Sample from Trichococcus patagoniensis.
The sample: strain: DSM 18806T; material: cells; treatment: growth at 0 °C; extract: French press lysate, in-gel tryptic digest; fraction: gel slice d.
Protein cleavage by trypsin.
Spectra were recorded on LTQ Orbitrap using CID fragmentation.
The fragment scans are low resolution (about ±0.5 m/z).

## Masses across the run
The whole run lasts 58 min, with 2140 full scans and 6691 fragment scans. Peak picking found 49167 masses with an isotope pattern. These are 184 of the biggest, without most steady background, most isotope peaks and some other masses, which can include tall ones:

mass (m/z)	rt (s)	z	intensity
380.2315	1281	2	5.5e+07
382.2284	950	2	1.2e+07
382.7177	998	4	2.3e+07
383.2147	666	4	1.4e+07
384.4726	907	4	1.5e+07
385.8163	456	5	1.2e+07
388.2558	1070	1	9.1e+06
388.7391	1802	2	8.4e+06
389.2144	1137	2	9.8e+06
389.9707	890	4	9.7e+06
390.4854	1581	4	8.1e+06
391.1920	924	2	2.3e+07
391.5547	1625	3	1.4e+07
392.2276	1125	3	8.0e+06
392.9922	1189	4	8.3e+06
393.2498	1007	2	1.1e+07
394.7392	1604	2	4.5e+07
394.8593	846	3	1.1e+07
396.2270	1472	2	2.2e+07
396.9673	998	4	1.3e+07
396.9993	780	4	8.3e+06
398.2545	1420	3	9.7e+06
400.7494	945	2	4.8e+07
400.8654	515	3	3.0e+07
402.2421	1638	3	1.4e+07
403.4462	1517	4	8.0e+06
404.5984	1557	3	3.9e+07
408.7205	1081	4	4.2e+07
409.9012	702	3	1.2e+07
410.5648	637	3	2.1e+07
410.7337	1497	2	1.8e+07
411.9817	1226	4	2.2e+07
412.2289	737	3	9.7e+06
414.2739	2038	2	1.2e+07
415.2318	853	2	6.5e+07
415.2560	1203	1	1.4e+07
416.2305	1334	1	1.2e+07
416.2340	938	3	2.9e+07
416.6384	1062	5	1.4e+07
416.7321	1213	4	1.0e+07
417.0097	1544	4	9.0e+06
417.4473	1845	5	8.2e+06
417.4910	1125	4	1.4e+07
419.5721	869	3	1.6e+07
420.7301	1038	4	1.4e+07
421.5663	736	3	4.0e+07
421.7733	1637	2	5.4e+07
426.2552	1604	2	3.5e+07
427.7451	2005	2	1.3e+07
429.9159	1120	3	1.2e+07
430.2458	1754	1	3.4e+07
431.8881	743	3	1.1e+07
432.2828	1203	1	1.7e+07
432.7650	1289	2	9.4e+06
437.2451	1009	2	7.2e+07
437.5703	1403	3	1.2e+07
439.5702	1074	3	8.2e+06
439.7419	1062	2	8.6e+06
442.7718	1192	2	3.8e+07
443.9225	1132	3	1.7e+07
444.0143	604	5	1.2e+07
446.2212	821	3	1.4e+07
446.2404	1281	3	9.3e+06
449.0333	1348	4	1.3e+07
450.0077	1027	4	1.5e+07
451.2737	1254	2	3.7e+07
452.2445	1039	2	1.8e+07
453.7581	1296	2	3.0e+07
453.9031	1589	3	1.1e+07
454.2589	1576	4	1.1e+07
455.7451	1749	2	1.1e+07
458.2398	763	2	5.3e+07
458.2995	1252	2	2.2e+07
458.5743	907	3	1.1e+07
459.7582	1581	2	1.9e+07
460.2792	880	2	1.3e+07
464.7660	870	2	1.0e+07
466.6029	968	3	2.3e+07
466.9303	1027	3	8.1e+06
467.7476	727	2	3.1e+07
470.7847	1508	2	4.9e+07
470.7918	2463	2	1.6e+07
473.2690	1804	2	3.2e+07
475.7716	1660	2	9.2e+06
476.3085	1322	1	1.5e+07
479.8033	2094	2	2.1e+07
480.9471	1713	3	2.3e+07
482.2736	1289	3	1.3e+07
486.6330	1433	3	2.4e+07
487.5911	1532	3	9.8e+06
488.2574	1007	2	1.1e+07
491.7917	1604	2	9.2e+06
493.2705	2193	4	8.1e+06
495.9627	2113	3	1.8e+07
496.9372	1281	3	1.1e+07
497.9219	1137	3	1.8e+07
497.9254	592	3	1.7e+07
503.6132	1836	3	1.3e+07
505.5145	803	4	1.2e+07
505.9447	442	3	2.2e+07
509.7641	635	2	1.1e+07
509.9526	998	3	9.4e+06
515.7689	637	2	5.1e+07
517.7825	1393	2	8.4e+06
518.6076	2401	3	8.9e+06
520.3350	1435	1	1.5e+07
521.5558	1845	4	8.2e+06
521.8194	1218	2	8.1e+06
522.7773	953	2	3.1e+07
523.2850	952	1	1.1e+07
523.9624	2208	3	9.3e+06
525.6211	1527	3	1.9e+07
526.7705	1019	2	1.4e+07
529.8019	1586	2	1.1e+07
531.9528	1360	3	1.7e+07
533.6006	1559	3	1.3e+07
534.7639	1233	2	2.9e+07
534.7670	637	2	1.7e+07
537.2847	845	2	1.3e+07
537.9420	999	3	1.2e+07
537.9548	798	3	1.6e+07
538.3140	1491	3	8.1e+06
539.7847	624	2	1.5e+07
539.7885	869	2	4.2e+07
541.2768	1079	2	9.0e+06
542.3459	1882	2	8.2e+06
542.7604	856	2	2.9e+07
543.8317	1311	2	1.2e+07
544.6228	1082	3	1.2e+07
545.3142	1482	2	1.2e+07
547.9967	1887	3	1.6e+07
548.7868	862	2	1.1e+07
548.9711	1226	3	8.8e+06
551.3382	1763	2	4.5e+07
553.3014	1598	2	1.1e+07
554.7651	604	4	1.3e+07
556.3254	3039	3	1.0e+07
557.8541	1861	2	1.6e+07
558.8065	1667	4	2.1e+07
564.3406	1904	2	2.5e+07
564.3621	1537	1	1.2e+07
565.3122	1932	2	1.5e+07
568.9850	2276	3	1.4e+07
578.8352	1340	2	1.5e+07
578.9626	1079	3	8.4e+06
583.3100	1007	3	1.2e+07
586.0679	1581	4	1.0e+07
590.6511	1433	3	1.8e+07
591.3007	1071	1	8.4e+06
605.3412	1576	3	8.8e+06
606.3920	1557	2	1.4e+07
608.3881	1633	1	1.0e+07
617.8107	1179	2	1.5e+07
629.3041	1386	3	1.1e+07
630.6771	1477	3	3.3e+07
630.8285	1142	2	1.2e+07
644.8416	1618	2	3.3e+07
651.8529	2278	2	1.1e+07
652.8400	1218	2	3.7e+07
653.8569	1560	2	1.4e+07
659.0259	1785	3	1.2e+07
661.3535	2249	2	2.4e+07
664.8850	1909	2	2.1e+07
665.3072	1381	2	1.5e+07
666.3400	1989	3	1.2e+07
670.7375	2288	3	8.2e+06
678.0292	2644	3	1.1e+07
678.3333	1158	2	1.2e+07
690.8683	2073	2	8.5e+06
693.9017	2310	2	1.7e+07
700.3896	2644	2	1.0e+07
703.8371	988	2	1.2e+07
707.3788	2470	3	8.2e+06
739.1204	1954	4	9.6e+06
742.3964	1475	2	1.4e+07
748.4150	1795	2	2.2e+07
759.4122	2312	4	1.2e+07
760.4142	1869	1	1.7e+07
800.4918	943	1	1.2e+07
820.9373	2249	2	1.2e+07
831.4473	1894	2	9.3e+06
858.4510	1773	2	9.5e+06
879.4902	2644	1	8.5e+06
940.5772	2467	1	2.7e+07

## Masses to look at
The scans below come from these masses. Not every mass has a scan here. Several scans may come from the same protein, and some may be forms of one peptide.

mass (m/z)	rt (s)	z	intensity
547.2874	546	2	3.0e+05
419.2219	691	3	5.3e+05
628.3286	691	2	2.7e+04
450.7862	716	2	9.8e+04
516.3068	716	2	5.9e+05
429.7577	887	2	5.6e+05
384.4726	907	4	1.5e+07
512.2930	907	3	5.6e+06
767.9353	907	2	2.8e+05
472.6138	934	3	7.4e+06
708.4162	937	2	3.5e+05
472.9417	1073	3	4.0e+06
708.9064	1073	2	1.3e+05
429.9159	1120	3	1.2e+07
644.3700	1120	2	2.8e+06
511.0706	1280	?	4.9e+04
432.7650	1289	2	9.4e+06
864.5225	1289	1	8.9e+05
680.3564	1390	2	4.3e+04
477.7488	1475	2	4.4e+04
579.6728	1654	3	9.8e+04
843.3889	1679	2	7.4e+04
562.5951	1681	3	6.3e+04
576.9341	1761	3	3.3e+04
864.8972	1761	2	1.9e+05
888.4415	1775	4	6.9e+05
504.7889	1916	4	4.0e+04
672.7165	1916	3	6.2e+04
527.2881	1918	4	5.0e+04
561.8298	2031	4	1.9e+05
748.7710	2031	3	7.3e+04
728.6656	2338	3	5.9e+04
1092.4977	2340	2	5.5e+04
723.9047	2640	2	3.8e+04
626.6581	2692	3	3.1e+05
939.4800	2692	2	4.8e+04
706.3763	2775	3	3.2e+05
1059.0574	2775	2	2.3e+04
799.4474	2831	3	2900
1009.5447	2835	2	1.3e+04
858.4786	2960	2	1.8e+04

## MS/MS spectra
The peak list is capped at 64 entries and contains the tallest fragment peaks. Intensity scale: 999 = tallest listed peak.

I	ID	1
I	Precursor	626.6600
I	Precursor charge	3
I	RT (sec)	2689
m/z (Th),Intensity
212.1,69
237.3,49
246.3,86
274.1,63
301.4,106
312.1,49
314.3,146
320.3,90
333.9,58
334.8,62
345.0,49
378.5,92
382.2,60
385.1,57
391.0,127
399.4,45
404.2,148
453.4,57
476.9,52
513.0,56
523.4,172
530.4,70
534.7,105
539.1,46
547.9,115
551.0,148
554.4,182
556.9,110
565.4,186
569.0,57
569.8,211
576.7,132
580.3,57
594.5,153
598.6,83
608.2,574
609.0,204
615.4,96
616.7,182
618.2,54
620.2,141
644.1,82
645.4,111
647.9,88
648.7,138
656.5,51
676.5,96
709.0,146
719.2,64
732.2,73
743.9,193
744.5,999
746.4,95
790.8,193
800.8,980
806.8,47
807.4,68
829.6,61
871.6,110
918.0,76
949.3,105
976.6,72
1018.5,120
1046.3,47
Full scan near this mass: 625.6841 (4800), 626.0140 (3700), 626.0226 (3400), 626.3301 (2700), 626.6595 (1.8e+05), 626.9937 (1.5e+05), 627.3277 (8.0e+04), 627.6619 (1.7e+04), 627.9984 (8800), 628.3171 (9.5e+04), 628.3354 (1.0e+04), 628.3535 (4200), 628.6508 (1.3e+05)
Candidate: NYLVELGEKLAAEDEGK, 0.90
From: UTP--glucose-1-phosphate uridylyltransferase (C8U37_106133, A0A2T5IMF1)
What each peak is:
391.0 → b3
580.3 → b10^2
719.2 → y7
732.2 → b6
744.5 → y14^2
800.8 → y15^2

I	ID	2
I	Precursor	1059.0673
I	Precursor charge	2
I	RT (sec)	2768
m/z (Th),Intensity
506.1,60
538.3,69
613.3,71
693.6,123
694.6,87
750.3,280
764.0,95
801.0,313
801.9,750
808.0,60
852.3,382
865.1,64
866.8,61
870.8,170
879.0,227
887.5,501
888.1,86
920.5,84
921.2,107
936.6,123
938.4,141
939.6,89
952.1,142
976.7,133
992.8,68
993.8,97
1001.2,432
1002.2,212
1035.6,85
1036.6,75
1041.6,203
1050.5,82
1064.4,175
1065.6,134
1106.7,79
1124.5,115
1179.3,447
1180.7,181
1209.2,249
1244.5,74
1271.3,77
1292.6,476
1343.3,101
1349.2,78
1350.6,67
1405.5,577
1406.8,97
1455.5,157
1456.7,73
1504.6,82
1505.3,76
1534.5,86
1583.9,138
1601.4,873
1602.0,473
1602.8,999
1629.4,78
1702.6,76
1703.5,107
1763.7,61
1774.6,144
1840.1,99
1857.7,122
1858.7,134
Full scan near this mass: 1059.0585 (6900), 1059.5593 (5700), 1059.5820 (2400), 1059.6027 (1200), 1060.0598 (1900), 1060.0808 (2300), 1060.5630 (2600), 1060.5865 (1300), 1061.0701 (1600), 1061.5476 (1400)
Candidate: DVEATPVLLDAKDFDEVLK, 0.99
From: Large ribosomal subunit protein bL25 (rplY, A0A2T5IE17)
What each peak is:
613.3 → b6
750.3 → y6
801.9 → y14^2
852.3 → y15^2
865.1 → y7
887.5 → y16^2
920.5 → b9-H2O or b17-H2O^2
938.4 → b9
939.6 → b9 M+1
952.1 → y17^2
1001.2 → y18^2
1035.6 → b10-H2O
1064.4 → y9
1124.5 → b11
1179.3 → y10
1292.6 → y11
1350.6 → b13-NH3
1405.5 → y12
1504.6 → y13
1601.4 → y14
1629.4 → b15
1702.6 → y15
1857.7 → b17
1858.7 → b17 M+1

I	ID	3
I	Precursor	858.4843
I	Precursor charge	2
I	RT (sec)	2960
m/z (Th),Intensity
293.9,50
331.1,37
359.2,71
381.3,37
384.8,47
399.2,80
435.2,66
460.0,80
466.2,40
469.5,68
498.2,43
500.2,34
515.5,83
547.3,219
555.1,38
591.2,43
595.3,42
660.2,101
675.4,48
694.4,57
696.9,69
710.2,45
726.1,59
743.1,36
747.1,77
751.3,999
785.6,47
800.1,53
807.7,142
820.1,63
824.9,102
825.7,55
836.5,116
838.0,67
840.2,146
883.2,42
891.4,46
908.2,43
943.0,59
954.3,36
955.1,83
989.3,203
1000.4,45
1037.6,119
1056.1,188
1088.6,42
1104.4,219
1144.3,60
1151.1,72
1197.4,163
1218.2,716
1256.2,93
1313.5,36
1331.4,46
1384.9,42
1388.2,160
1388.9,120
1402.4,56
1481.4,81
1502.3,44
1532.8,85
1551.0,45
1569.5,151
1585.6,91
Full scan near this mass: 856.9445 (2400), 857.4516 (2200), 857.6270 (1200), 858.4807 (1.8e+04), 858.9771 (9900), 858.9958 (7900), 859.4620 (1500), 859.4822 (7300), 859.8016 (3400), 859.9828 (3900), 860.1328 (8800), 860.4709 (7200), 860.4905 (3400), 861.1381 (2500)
Candidate: TLLGLNDESLISELAK, 0.99
From: Chromosome segregation DNA-binding protein (C8U37_11311, A0A2T5IIF8)
What each peak is:
331.1 → y3
384.8 → b4
460.0 → y4
498.2 → b5
547.3 → y5
595.3 → b6-NH3
660.2 → y6
710.2 → b7-NH3
751.3 → y14^2
807.7 → y15^2
989.3 → y9
1056.1 → b10
1104.4 → y10
1218.2 → y11
1256.2 → b12
1313.5 → y12-H2O
1331.4 → y12
1481.4 → b14-NH3
1569.5 → b15

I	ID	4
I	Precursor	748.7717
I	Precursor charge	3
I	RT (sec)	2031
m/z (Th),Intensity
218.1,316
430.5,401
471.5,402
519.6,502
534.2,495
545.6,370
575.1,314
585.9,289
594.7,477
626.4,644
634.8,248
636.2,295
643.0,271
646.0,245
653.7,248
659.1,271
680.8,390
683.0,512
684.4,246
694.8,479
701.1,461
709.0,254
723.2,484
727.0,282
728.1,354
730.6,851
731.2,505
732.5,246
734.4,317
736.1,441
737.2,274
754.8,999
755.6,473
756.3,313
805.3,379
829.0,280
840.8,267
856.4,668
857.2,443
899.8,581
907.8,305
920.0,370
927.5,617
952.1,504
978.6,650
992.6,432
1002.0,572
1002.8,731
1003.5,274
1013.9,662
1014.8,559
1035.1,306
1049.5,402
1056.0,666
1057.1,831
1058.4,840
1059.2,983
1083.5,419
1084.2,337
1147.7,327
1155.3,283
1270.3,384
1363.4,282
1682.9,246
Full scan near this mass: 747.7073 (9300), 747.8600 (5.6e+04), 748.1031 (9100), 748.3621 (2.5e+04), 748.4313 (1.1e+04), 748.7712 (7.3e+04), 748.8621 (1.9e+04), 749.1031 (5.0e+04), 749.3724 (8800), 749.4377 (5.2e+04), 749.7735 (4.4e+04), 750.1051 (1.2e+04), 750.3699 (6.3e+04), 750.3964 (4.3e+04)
Candidate: KLTAVIYGKDVEATPVLLDAK, 0.99
From: Large ribosomal subunit protein bL25 (rplY, A0A2T5IE17)
What each peak is:
218.1 → y2
545.6 → b10^2
585.9 → b11-H2O^2
594.7 → b11^2
626.4 → b6
634.8 → y18^3
636.2 → y12^2
659.1 → b12^2
694.8 → b13^2
755.6 → y7
856.4 → y8
927.5 → y9
1002.0 → y19^2
1013.9 → b19^2
1049.5 → b20^2
1058.4 → y20^2

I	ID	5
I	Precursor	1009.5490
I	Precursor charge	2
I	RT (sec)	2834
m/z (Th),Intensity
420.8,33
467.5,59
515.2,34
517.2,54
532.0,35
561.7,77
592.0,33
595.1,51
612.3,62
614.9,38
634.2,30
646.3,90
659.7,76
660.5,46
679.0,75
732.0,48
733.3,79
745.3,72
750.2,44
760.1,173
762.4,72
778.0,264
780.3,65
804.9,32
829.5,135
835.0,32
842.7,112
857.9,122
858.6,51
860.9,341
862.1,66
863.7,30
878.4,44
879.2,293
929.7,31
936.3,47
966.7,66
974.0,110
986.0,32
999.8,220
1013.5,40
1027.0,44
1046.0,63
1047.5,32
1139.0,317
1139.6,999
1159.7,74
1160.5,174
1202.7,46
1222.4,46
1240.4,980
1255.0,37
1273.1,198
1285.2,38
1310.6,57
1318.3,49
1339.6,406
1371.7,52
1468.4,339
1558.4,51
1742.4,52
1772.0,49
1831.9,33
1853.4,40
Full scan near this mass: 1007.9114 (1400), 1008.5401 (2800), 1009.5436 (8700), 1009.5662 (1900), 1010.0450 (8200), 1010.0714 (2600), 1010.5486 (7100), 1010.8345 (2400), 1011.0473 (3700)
Candidate: FEDGTEVTPALLVETGIVK, 0.99
From: Large ribosomal subunit protein uL15 (rplO, A0A2T5IP64)
What each peak is:
420.8 → a4
517.2 → y5
532.0 → b5-H2O
646.3 → y6
679.0 → b6
745.3 → y7
750.2 → a7
760.1 → b7-H2O
778.0 → b7
860.9 → b8-H2O
862.1 → b8-H2O M+1
879.2 → b8
1139.6 → y11
1160.5 → b11
1222.4 → y12-H2O
1240.4 → y12
1273.1 → b12
1339.6 → y13
1468.4 → y14

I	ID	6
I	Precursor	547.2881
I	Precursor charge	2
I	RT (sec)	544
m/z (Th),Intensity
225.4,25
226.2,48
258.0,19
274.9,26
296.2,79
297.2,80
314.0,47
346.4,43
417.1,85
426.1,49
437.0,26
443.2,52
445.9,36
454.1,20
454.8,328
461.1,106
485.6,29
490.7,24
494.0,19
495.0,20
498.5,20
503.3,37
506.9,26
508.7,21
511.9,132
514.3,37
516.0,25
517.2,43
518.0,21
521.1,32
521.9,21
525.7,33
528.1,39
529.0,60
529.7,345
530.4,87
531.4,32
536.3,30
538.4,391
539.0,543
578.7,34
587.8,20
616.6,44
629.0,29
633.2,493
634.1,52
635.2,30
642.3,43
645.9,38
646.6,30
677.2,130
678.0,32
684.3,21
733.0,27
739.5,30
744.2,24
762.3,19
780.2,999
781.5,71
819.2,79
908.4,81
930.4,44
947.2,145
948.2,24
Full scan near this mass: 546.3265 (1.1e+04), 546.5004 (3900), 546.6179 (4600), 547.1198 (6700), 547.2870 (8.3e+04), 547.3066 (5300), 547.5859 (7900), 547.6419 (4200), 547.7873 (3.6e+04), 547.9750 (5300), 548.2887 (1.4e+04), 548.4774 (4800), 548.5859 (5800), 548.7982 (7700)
Candidate: ANKFSEAAQK, 0.99
From: Large ribosomal subunit protein uL15 (rplO, A0A2T5IP64)
What each peak is:
258.0 → y2-NH3
274.9 → y2
297.2 → b3-NH3
314.0 → b3
417.1 → y4
443.2 → b4-H2O
454.8 → y8^2
461.1 → b4
511.9 → y9^2
528.1 → y5-H2O
538.4 → p-H2O^2
539.0 → p-NH3^2
633.2 → y6
634.1 → y6 M+1
677.2 → b6
678.0 → b6 M+1
762.3 → y7-H2O
780.2 → y7
819.2 → b8
908.4 → y8
930.4 → b9-NH3
947.2 → b9
948.2 → b9 M+1

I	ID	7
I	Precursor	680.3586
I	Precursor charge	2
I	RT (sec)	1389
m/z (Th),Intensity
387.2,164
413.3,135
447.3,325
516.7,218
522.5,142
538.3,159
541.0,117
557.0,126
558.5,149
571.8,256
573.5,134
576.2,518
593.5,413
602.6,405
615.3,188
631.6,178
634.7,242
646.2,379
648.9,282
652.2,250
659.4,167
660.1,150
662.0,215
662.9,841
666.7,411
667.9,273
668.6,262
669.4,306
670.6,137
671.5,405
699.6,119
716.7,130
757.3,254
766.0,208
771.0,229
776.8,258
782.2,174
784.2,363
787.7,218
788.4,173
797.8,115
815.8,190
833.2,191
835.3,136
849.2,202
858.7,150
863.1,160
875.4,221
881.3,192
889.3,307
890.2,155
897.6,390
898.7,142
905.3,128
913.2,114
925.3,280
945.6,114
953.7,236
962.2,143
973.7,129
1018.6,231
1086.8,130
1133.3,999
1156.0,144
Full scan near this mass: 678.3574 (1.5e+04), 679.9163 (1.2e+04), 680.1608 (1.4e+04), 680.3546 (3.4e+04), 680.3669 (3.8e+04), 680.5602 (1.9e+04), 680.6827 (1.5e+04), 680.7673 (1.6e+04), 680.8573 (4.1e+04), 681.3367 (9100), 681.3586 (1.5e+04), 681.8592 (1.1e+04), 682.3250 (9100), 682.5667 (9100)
Candidate: IIDETIVEENGK, 0.99
From: tRNA (Adenine22-N1)-methyltransferase (C8U37_10793, A0A2T5ILM6)
What each peak is:
447.3 → y4
576.2 → y5
671.5 → p-H2O^2
784.2 → b7
788.4 → y7
889.3 → y8
890.2 → y8 M+1
913.2 → b8
1133.3 → y10

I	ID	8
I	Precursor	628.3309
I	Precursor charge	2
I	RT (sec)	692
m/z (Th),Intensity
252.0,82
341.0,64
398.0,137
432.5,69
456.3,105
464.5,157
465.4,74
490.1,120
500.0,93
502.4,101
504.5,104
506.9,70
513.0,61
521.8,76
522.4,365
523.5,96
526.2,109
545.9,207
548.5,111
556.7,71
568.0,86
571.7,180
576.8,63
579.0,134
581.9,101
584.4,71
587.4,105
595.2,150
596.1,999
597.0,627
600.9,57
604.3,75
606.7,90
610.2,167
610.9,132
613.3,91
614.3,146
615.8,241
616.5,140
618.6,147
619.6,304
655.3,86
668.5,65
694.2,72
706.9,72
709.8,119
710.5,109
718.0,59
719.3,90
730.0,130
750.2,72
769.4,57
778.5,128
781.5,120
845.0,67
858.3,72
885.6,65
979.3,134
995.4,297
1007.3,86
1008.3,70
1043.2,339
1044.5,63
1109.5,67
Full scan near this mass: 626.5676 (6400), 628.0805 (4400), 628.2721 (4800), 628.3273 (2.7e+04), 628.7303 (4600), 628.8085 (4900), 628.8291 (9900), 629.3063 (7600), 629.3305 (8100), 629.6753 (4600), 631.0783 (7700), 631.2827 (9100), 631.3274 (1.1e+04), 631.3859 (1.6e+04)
Candidate: IVDM[Oxidation]AIAQHNK, 0.99
From: Lipid II isoglutaminyl synthase (glutamine-hydrolyzing) subunit GatD (gatD, A0A2T5IN61)
What each peak is:
398.0 → y3
464.5 → y8^2
522.4 → y9^2
526.2 → y4
545.9 → b5
571.7 → y10^2
619.6 → p-H2O^2
730.0 → b7
858.3 → b8
995.4 → b9
1043.2 → y9
1109.5 → b10

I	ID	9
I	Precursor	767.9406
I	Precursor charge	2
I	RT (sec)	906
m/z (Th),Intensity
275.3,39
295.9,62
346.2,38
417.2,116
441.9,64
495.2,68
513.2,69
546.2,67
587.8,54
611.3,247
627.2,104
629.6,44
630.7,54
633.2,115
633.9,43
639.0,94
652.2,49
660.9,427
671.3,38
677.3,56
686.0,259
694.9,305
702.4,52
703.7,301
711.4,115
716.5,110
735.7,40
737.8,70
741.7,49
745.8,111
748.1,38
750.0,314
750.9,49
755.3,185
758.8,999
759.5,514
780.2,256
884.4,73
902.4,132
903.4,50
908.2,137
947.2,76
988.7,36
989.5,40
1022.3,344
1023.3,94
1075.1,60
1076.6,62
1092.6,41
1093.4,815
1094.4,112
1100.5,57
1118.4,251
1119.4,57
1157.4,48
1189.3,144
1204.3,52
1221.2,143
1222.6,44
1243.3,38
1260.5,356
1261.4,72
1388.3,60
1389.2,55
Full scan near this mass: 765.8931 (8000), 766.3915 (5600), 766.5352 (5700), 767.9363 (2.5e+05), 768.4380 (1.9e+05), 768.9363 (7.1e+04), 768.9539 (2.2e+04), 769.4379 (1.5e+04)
Against scan 6, this peptide measures about 441.31 Da heavier. The peaks in common include scan 6's y4, y6, y7 and y8. Shifted by that mass: that scan's b3 to 755.3 (b7 here), b4 to 902.4 (b8 here), b6 to 1118.4 (b10 here), b8 to 1260.5 (b12 here).
Candidate: LTVKANKFSEAAQK, 0.99
From: Large ribosomal subunit protein uL15 (rplO, A0A2T5IP64)
What each peak is:
295.9 → b3-H2O
417.2 → y4
495.2 → b5-H2O
513.2 → b5
546.2 → y5
611.3 → y11^2
627.2 → b6
633.2 → y6
660.9 → y12^2
694.9 → b13^2
711.4 → y13^2
755.3 → b7
758.8 → p-H2O^2
780.2 → y7
884.4 → b8-H2O
902.4 → b8
903.4 → b8 M+1
908.2 → y8
989.5 → b9
1022.3 → y9
1023.3 → y9 M+1
1093.4 → y10
1094.4 → y10 M+1
1100.5 → b10-H2O
1118.4 → b10
1119.4 → b10 M+1
1260.5 → b12
1261.4 → b12 M+1

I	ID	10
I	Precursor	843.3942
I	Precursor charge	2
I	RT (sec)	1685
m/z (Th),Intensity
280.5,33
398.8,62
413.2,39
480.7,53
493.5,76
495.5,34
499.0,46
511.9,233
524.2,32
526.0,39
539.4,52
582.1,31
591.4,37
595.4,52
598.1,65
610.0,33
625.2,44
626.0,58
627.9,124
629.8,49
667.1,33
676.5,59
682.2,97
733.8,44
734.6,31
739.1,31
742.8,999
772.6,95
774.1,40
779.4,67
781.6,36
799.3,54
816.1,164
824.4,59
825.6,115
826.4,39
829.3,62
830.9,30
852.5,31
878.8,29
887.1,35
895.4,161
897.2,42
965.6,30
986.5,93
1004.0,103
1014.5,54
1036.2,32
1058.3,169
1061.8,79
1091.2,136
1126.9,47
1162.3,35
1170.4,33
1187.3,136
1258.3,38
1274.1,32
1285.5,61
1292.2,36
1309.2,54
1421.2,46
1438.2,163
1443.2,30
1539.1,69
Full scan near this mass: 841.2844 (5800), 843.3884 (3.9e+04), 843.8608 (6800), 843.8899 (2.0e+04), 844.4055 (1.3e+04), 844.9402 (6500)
Candidate: SNPEAEYNVSAFETK, 0.99
From: UPF0298 protein C8U37_101231 (C8U37_101231, A0A2T5IRG8)
What each peak is:
499.0 → b5
524.2 → y4
610.0 → b6-H2O
627.9 → b6
629.8 → y11^2
682.2 → y6
742.8 → y13^2
774.1 → b7-NH3
887.1 → b8-H2O
895.4 → y8
1004.0 → b9
1058.3 → y9
1091.2 → b10
1162.3 → b11
1170.4 → y10-NH3
1187.3 → y10
1258.3 → y11
1292.2 → b12-NH3
1309.2 → b12
1421.2 → b13-NH3
1438.2 → b13

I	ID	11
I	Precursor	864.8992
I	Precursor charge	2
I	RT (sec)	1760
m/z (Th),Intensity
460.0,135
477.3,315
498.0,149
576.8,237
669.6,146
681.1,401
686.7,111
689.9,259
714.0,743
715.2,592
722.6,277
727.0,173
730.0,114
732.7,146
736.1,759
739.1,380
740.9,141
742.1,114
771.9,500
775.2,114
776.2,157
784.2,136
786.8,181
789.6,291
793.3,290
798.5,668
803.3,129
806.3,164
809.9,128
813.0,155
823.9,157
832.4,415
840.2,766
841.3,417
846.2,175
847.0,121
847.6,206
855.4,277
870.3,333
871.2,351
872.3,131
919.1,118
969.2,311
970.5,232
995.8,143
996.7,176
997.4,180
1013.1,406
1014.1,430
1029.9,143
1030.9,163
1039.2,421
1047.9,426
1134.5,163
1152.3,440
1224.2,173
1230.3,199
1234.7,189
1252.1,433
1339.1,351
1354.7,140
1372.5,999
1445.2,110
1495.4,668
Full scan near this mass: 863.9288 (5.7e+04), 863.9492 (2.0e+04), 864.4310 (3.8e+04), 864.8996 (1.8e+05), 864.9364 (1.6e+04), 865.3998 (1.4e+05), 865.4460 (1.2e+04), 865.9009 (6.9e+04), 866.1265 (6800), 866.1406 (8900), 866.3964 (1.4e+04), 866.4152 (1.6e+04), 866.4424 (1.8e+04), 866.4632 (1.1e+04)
Candidate: DAAVGYLNDEGFSRTN, 0.99
From: Uncharacterized protein (C8U37_12429, A0A2T5IBB8)
What each peak is:
460.0 → y4-NH3
477.3 → y4
576.8 → y10^2
681.1 → y6
686.7 → y12^2
736.1 → y13^2
771.9 → y14^2
919.1 → b9
1039.2 → y9
1152.3 → y10
1372.5 → y12
1495.4 → b14

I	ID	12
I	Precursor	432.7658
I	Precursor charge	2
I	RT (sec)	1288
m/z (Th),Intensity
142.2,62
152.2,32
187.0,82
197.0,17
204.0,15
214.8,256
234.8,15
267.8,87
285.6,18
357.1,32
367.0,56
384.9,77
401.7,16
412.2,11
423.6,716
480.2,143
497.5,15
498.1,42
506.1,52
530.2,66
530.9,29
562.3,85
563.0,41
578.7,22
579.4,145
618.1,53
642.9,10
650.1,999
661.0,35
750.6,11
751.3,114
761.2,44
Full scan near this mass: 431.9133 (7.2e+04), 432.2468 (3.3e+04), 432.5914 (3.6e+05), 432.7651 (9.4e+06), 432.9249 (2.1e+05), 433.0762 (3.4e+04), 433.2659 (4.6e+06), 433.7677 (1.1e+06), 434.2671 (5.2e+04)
Candidate: LTAVIYGK, 0.99
From: Large ribosomal subunit protein bL25 (rplY, A0A2T5IE17)
What each peak is:
187.0 → a2
197.0 → b2-H2O
204.0 → y2
214.8 → b2
267.8 → b3-H2O
357.1 → a4
384.9 → b4
423.6 → p-H2O^2
480.2 → y4 or b5-H2O
498.1 → b5
562.3 → y5-NH3
579.4 → y5
650.1 → y6
751.3 → y7

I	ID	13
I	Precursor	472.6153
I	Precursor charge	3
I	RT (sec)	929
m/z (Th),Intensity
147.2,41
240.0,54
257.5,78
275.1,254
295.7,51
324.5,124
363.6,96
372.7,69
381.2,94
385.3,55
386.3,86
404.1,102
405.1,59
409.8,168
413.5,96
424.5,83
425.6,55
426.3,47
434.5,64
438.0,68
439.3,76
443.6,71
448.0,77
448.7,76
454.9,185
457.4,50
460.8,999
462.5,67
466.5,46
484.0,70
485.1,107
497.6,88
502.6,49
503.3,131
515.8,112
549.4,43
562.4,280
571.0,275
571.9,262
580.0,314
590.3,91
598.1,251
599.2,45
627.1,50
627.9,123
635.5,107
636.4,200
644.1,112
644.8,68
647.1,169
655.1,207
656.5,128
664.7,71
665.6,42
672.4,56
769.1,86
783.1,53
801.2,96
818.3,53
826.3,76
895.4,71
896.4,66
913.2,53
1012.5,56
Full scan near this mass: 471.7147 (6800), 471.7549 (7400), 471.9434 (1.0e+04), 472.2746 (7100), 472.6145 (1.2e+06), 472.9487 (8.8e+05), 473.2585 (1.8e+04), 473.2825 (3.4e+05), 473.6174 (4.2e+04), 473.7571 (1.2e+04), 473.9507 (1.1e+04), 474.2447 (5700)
Candidate: SGIKVLGNGSVEKK, 0.99
From: Large ribosomal subunit protein uL15 (rplO, A0A2T5IP64)
What each peak is:
240.0 → b3-H2O
275.1 → y2
295.7 → y5^2
381.2 → y7^2
385.3 → b8^2
404.1 → y3
409.8 → y8^2
413.5 → b9^2
485.1 → b5
497.6 → b11-H2O^2
503.3 → y4
515.8 → y10^2
571.0 → b12^2 or y11-H2O^2
580.0 → y11^2
590.3 → y5
598.1 → b6
599.2 → b6 M+1
635.5 → b13^2
636.4 → y12^2
647.1 → y6
655.1 → b7
664.7 → y13^2
801.2 → y8-NH3
818.3 → y8
826.3 → b9
895.4 → b10-H2O
1012.5 → b11

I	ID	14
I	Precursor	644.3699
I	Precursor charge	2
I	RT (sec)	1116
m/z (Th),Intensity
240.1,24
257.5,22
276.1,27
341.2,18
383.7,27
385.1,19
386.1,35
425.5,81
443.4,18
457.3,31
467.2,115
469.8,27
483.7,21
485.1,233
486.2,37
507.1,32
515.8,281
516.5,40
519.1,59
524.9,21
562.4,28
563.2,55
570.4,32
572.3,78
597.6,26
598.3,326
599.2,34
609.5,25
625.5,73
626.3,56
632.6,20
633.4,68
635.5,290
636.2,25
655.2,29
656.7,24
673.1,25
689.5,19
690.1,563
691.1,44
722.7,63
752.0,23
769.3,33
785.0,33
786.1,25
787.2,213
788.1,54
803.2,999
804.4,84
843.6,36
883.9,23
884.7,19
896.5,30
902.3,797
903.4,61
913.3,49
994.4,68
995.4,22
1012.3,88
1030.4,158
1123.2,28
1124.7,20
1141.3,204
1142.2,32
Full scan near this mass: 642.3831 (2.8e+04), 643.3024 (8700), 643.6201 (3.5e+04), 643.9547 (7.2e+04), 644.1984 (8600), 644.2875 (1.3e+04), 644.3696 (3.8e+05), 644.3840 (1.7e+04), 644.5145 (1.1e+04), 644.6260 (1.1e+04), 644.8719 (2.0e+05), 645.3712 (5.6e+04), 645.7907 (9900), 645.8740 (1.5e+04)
Against scan 13, this peptide measures about 128.10 Da lighter. Recurring here: scan 13's b5, b6, b7 and b11. Moved by the same mass, divided by the ion's charge: that scan's y6 to 519.1 (y5 here), y8 to 690.1 (y7 here), y11^2 to 515.8 (y10^2 here).
Candidate: SGIKVLGNGSVEK, 0.99
From: Large ribosomal subunit protein uL15 (rplO, A0A2T5IP64)
What each peak is:
386.1 → b4
467.2 → b5-H2O
485.1 → b5
486.2 → b5 M+1
515.8 → y10^2
519.1 → y5
598.3 → b6
599.2 → b6 M+1
635.5 → p-H2O^2
655.2 → b7
673.1 → y7-NH3
690.1 → y7
691.1 → y7 M+1
769.3 → b8
803.2 → y8
804.4 → y8 M+1
902.3 → y9
903.4 → y9 M+1
913.3 → b10
994.4 → b11-H2O
1012.3 → b11
1030.4 → y10
1141.3 → b12
1142.2 → b12 M+1

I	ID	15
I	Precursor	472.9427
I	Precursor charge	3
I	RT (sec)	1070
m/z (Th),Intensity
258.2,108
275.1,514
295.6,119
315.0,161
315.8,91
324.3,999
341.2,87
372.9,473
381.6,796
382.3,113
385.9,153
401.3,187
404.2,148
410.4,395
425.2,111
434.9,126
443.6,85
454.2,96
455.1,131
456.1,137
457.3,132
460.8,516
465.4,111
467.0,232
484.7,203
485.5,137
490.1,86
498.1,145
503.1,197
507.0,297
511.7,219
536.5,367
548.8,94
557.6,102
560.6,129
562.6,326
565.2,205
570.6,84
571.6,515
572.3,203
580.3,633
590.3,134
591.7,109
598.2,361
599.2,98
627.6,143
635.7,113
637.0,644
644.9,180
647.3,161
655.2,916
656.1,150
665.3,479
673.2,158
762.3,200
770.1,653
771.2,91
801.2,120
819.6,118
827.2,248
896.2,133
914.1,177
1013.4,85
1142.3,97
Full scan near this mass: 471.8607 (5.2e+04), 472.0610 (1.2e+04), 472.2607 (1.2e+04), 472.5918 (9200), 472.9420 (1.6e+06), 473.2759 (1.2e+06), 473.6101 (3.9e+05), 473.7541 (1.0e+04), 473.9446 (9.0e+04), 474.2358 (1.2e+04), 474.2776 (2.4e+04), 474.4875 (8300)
Compared with scan 13, this peptide measures about 0.98 Da heavier. Shared peaks include that scan's y2, y3, y4, y5, y5^2, y6, y7^2 and y11^2.
Candidate: SGIKVLGN[Deamidated]GSVEKK, 0.99
From: Large ribosomal subunit protein uL15 (rplO, A0A2T5IP64)
What each peak is:
275.1 → y2
295.6 → y5^2
324.3 → y6^2
381.6 → y7^2
385.9 → b8^2 or b4
404.2 → y3
410.4 → y8^2
503.1 → y4
507.0 → b11^2 or y10-H2O^2
562.6 → b12-H2O^2
571.6 → b12^2
580.3 → y11^2
590.3 → y5
598.2 → b6
599.2 → b6 M+1
635.7 → b13^2
637.0 → y12^2
647.3 → y6
655.2 → b7
656.1 → b7 M+1
665.3 → y13^2
762.3 → y7
770.1 → b8
771.2 → b8 M+1
827.2 → b9
1013.4 → b11
1142.3 → b12

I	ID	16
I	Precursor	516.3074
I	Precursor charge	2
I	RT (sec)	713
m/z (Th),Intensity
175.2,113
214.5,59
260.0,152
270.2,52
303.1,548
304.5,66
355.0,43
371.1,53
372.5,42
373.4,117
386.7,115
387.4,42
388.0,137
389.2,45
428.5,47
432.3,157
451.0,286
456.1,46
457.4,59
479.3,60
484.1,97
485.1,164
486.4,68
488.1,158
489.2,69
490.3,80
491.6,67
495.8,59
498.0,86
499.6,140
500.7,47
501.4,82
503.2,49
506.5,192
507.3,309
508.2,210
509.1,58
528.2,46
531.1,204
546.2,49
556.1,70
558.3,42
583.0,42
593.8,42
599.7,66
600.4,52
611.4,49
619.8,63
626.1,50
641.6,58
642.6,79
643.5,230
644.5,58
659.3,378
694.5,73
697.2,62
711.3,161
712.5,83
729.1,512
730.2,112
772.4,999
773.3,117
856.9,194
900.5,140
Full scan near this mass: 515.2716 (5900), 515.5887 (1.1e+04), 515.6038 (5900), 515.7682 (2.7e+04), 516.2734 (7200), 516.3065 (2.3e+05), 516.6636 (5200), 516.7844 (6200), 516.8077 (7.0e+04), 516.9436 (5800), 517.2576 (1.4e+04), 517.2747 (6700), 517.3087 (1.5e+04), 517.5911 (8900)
Candidate: MKLQVEKR, 0.99
From: Large ribosomal subunit protein bL25 (rplY, A0A2T5IE17)
What each peak is:
175.2 → y1
260.0 → b2
303.1 → y2
373.4 → b3
386.7 → y6^2
432.3 → y3
451.0 → y7^2
484.1 → b4-NH3
501.4 → b4
507.3 → p-H2O^2
531.1 → y4
600.4 → b5
659.3 → y5
711.3 → b6-H2O
729.1 → b6
730.2 → b6 M+1
772.4 → y6
773.3 → y6 M+1
900.5 → y7

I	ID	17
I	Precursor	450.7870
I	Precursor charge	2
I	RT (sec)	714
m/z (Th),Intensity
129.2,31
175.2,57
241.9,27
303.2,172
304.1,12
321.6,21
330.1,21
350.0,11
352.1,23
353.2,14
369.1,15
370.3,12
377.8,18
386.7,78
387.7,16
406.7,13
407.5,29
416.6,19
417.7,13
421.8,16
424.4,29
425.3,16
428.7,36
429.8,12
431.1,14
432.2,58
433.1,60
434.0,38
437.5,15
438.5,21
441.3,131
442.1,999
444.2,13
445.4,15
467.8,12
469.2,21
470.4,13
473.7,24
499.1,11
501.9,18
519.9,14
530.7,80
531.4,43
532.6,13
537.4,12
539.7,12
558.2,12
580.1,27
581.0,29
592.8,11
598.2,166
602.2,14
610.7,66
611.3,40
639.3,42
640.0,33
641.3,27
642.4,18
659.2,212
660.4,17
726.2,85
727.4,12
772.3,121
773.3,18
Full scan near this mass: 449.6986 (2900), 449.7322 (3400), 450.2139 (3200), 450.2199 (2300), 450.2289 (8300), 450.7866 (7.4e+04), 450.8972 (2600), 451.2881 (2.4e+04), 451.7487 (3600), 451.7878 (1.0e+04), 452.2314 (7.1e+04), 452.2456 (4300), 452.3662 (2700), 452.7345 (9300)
Relative to scan 16, this peptide measures about 131.04 Da lighter. Recurring here: that scan's y1, y2, y3, y4, y5, y6 and y6^2. Moved by the same mass: that scan's b3 to 241.9 (b2 here), b5 to 469.2 (b4 here), b6 to 598.2 (b5 here).
Candidate: KLQVEKR, 0.99
From: Large ribosomal subunit protein bL25 (rplY, A0A2T5IE17)
What each peak is:
175.2 → y1
241.9 → b2
303.2 → y2
330.1 → y5^2
352.1 → b3-H2O
386.7 → y6^2
432.2 → y3
442.1 → p-H2O^2
469.2 → b4
531.4 → y4
532.6 → y4 M+1
598.2 → b5
641.3 → y5-H2O
659.2 → y5
660.4 → y5 M+1
726.2 → b6
727.4 → b6 M+1
772.3 → y6
773.3 → y6 M+1

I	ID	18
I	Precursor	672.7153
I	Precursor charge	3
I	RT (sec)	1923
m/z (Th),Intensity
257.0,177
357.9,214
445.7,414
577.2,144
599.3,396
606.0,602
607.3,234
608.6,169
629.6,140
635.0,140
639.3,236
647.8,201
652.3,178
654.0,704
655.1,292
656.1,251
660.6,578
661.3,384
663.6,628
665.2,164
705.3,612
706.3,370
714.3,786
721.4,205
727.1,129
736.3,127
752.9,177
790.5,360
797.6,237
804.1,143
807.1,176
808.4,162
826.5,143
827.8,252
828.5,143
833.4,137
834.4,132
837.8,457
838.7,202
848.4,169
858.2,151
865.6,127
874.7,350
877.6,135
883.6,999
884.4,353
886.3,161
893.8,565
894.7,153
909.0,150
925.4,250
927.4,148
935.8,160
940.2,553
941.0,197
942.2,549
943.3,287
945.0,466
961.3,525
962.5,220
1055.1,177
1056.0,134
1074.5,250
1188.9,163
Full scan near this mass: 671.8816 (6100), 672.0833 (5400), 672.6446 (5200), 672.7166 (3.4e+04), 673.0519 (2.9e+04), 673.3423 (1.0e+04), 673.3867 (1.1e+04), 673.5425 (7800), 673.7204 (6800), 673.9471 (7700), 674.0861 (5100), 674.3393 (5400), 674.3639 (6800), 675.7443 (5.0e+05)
Candidate: HLELLVQQLNNPGDVAKK, 0.99
From: Chromosome segregation DNA-binding protein (C8U37_11311, A0A2T5IIF8)
What each peak is:
257.0 → y2-H2O
606.0 → b5
705.3 → b6
706.3 → b6 M+1
714.3 → y7
833.4 → b7
883.6 → y16^2
935.8 → b17^2
940.2 → y17^2
942.2 → y9
943.3 → y9 M+1
961.3 → b8
1074.5 → b9

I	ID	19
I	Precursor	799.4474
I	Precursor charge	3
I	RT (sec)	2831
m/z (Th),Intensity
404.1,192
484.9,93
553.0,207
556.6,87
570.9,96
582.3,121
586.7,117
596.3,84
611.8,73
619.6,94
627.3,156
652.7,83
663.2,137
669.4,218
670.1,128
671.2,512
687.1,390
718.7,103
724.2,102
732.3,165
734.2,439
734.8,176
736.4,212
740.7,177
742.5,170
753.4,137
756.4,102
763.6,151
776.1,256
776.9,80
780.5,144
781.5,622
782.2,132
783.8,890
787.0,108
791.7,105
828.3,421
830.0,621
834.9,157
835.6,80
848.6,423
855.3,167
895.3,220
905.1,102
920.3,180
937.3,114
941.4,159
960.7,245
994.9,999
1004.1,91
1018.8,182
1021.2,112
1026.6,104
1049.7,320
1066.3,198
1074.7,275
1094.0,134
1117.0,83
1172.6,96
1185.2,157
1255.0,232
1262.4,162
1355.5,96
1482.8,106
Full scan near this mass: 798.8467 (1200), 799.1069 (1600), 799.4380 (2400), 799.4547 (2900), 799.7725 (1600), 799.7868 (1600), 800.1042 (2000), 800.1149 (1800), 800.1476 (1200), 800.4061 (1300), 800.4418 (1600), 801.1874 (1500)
Candidate: DIQQAALKNEIQ[Deamidated]NVELQVITK, 0.35; DIQQAALKNEIQN[Deamidated]VELQVITK, 0.35; DIQ[Deamidated]QAALKNEIQNVELQVITK, 0.05; DIQQ[Deamidated]AALKNEIQNVELQVITK, 0.05; something else, 0.20
The doubt is over which residue is modified.
From: Large ribosomal subunit protein bL25 (rplY, A0A2T5IE17)
What each peak is, taking the likeliest candidate:
556.6 → b10^2
627.3 → b6
734.2 → b13^2
783.8 → b14^2
848.6 → b15^2
905.1 → b16^2
1018.8 → b18^2
1026.6 → y9-NH3
1066.3 → b19-H2O^2
1172.6 → y10

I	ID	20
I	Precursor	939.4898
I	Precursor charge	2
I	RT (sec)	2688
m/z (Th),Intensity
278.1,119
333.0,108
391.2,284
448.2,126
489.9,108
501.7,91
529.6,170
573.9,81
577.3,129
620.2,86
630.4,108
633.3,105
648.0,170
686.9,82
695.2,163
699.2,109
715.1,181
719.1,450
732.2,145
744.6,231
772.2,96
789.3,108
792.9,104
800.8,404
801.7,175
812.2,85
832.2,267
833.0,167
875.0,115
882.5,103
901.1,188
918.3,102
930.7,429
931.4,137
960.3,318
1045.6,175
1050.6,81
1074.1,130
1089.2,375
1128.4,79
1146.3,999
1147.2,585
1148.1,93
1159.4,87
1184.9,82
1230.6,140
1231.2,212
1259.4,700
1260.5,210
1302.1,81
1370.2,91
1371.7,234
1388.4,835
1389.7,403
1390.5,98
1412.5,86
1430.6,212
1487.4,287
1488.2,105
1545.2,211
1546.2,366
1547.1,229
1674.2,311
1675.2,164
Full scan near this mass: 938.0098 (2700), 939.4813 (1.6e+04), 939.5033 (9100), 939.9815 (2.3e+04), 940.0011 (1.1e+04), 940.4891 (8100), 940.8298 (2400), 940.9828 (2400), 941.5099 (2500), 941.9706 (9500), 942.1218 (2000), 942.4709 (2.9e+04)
Same neutral mass as scan 1, in a different charge state and at about the same time. Recurring here: scan 1's b3, b6, y7 and y15^2.
Candidate: NYLVELGEKLAAEDEGK, 0.99
From: UTP--glucose-1-phosphate uridylyltransferase (C8U37_106133, A0A2T5IMF1)
What each peak is:
278.1 → b2
333.0 → y3
391.2 → b3
448.2 → y4
489.9 → b4
573.9 → y11^2
577.3 → y5
630.4 → y12^2
648.0 → y6
715.1 → b6-NH3
719.1 → y7
732.2 → b6
772.2 → b7-NH3
789.3 → b7
800.8 → y15^2
832.2 → y8
833.0 → y8 M+1
882.5 → y16^2
901.1 → b8-NH3
918.3 → b8
930.7 → p-H2O^2
960.3 → y9
1089.2 → y10
1128.4 → y11-H2O
1146.3 → y11
1147.2 → y11 M+1
1159.4 → b10
1230.6 → b11
1259.4 → y12
1260.5 → y12 M+1
1388.4 → y13
1412.5 → b13-H2O
1430.6 → b13
1487.4 → y14
1488.2 → y14 M+1

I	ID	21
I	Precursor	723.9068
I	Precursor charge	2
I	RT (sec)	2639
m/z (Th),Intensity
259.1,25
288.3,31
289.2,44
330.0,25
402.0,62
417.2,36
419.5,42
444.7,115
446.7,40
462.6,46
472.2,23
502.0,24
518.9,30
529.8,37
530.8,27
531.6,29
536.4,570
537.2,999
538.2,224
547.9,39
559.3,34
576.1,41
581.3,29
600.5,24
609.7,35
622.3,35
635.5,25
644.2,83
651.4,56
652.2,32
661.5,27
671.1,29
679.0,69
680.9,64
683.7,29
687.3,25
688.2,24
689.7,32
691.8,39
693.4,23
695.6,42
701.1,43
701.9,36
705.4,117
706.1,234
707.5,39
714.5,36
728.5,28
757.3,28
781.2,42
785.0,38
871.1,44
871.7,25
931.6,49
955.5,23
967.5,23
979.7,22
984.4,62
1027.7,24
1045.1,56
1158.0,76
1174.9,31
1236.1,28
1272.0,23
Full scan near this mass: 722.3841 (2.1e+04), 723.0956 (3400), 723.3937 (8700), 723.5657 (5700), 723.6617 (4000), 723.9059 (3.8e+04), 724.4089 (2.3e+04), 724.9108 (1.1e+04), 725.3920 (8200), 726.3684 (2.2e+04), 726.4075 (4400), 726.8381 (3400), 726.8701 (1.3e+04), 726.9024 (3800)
Candidate: EYAVINLEILNR, 0.90
From: Large ribosomal subunit protein uL15 (rplO, A0A2T5IP64)
What each peak is:
402.0 → y3
576.1 → b5
644.2 → y5
757.3 → y6
984.4 → y8

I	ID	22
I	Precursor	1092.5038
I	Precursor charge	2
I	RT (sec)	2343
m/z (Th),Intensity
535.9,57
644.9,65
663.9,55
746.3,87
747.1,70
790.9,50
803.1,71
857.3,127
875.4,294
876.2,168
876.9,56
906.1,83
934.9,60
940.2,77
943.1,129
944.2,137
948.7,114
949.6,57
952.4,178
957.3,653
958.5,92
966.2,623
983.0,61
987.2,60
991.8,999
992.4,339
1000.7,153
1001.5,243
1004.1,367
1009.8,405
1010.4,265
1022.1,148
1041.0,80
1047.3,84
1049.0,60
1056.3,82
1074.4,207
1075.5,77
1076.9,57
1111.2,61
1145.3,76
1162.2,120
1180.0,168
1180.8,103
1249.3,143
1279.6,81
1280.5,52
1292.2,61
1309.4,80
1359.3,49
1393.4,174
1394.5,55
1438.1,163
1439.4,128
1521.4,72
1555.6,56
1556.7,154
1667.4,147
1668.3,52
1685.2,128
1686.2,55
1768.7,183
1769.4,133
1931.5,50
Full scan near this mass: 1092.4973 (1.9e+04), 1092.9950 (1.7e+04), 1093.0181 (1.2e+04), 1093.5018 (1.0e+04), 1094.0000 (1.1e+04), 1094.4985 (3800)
Against scan 10, the neutral mass is about 498.22 Da heavier. Shared peaks include scan 10's b9, b11 and b12. Moved by the same mass, divided by the ion's charge: that scan's y4 to 1022.1 (y8 here), y8 to 1393.4 (y12 here), y9 to 1556.7 (y13 here), y13^2 to 991.8 (y17^2 here).
Candidate: SNPEAEYNVSAFETKTYSF, 0.99
From: UPF0298 protein C8U37_101231 (C8U37_101231, A0A2T5IRG8)
What each peak is:
644.9 → y5
746.3 → y6
790.9 → b7
875.4 → y7
876.2 → y7 M+1
943.1 → y16^2
957.3 → b17-H2O^2
966.2 → b17^2
987.2 → b9-NH3
991.8 → y17^2
1004.1 → b9
1009.8 → b18^2
1022.1 → y8
1049.0 → y18^2
1145.3 → b11-NH3
1162.2 → b11
1279.6 → y11
1280.5 → y11 M+1
1292.2 → b12-NH3
1309.4 → b12
1393.4 → y12
1394.5 → y12 M+1
1521.4 → b14-H2O
1556.7 → y13
1667.4 → b15
1668.3 → b15 M+1
1768.7 → b16
1931.5 → b17

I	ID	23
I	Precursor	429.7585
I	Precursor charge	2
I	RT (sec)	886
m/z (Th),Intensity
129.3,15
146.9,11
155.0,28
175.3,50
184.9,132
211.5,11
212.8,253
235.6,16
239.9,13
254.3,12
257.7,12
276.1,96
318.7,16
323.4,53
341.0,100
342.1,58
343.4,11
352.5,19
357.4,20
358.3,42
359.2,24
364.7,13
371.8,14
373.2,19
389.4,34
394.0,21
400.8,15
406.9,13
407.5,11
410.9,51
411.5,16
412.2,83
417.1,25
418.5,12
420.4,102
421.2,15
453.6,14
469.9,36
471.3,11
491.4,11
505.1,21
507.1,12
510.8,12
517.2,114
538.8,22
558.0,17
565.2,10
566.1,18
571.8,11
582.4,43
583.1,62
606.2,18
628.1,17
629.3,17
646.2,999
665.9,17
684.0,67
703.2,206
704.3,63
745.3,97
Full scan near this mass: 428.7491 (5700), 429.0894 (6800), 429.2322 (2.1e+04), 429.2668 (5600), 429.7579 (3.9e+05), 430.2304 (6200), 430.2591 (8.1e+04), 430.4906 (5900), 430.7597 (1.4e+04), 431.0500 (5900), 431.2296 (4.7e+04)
Candidate: IVEQITR, 0.99
From: 5'-methylthioadenosine/S-adenosylhomocysteine nucleosidase (mtnN, A0A2T5IR48)
What each peak is:
184.9 → a2
212.8 → b2
276.1 → y2
389.4 → y3
420.4 → p-H2O^2
517.2 → y4
583.1 → b5
646.2 → y5
745.3 → y6

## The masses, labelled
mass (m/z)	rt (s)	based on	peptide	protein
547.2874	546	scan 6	ANKFSEAAQK	rplO
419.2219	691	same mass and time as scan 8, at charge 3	IVDM[Oxidation]AIAQHNK	gatD
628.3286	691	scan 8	IVDM[Oxidation]AIAQHNK	gatD
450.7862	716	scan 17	KLQVEKR	rplY
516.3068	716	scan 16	MKLQVEKR	rplY
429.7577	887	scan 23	IVEQITR	mtnN
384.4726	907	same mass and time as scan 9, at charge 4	LTVKANKFSEAAQK	rplO
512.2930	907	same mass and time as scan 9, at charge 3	LTVKANKFSEAAQK	rplO
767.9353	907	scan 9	LTVKANKFSEAAQK	rplO
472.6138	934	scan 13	SGIKVLGNGSVEKK	rplO
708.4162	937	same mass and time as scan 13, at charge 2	SGIKVLGNGSVEKK	rplO
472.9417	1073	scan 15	SGIKVLGN[Deamidated]GSVEKK	rplO
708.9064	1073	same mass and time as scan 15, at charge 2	SGIKVLGN[Deamidated]GSVEKK	rplO
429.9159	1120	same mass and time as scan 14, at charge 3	SGIKVLGNGSVEK	rplO
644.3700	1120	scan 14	SGIKVLGNGSVEK	rplO
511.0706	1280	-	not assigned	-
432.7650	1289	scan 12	LTAVIYGK	rplY
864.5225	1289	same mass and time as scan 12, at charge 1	LTAVIYGK	rplY
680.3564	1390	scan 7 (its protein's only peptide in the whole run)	IIDETIVEENGK	tRNA (Adenine22-N1)-methyltransferase (A0A2T5ILM6) (rests on one peptide)
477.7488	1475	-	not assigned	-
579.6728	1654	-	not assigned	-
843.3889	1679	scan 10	SNPEAEYNVSAFETK	UPF0298 protein C8U37_101231 (A0A2T5IRG8)
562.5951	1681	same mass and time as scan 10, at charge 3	SNPEAEYNVSAFETK	UPF0298 protein C8U37_101231 (A0A2T5IRG8)
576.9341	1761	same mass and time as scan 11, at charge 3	DAAVGYLNDEGFSRTN	Uncharacterized protein (A0A2T5IBB8)
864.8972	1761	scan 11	DAAVGYLNDEGFSRTN	Uncharacterized protein (A0A2T5IBB8)
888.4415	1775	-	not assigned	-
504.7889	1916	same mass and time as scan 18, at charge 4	HLELLVQQLNNPGDVAKK	Chromosome segregation DNA-binding protein (A0A2T5IIF8)
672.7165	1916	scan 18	HLELLVQQLNNPGDVAKK	Chromosome segregation DNA-binding protein (A0A2T5IIF8)
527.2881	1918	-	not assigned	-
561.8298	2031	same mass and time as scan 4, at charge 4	KLTAVIYGKDVEATPVLLDAK	rplY
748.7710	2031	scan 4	KLTAVIYGKDVEATPVLLDAK	rplY
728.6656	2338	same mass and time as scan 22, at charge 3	SNPEAEYNVSAFETKTYSF	UPF0298 protein C8U37_101231 (A0A2T5IRG8)
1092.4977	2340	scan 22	SNPEAEYNVSAFETKTYSF	UPF0298 protein C8U37_101231 (A0A2T5IRG8)
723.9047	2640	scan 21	EYAVINLEILNR	rplO
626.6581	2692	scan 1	NYLVELGEKLAAEDEGK	UTP--glucose-1-phosphate uridylyltransferase (A0A2T5IMF1)
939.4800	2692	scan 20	NYLVELGEKLAAEDEGK	UTP--glucose-1-phosphate uridylyltransferase (A0A2T5IMF1)
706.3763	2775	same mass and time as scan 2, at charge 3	DVEATPVLLDAKDFDEVLK	rplY
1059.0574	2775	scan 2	DVEATPVLLDAKDFDEVLK	rplY
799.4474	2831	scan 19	DIQQAALKNEIQ[Deamidated]NVELQVITK (site uncertain)	rplY
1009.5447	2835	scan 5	FEDGTEVTPALLVETGIVK	rplO
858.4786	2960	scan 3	TLLGLNDESLISELAK	Chromosome segregation DNA-binding protein (A0A2T5IIF8)

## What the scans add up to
- Scans 2, 4, 12, 16, 17 and 19: 6 peptides of Large ribosomal subunit protein bL25 (rplY, A0A2T5IE17). These scans cover residues 1-8, 24-51 and 75-95 of its 198 residues.
- Scans 3 and 18: 2 peptides of Chromosome segregation DNA-binding protein (C8U37_11311, A0A2T5IIF8). These scans cover residues 192-207 and 218-235 of its 297 residues.
- Scans 5, 6, 9, 13, 14, 15 and 21: 6 peptides of Large ribosomal subunit protein uL15 (rplO, A0A2T5IP64). These scans cover residues 73-103 and 107-134 of its 146 residues.
- Scans 10 and 22: 2 peptides of UPF0298 protein C8U37_101231 (C8U37_101231, A0A2T5IRG8). These scans cover residues 88-106 of its 106 residues.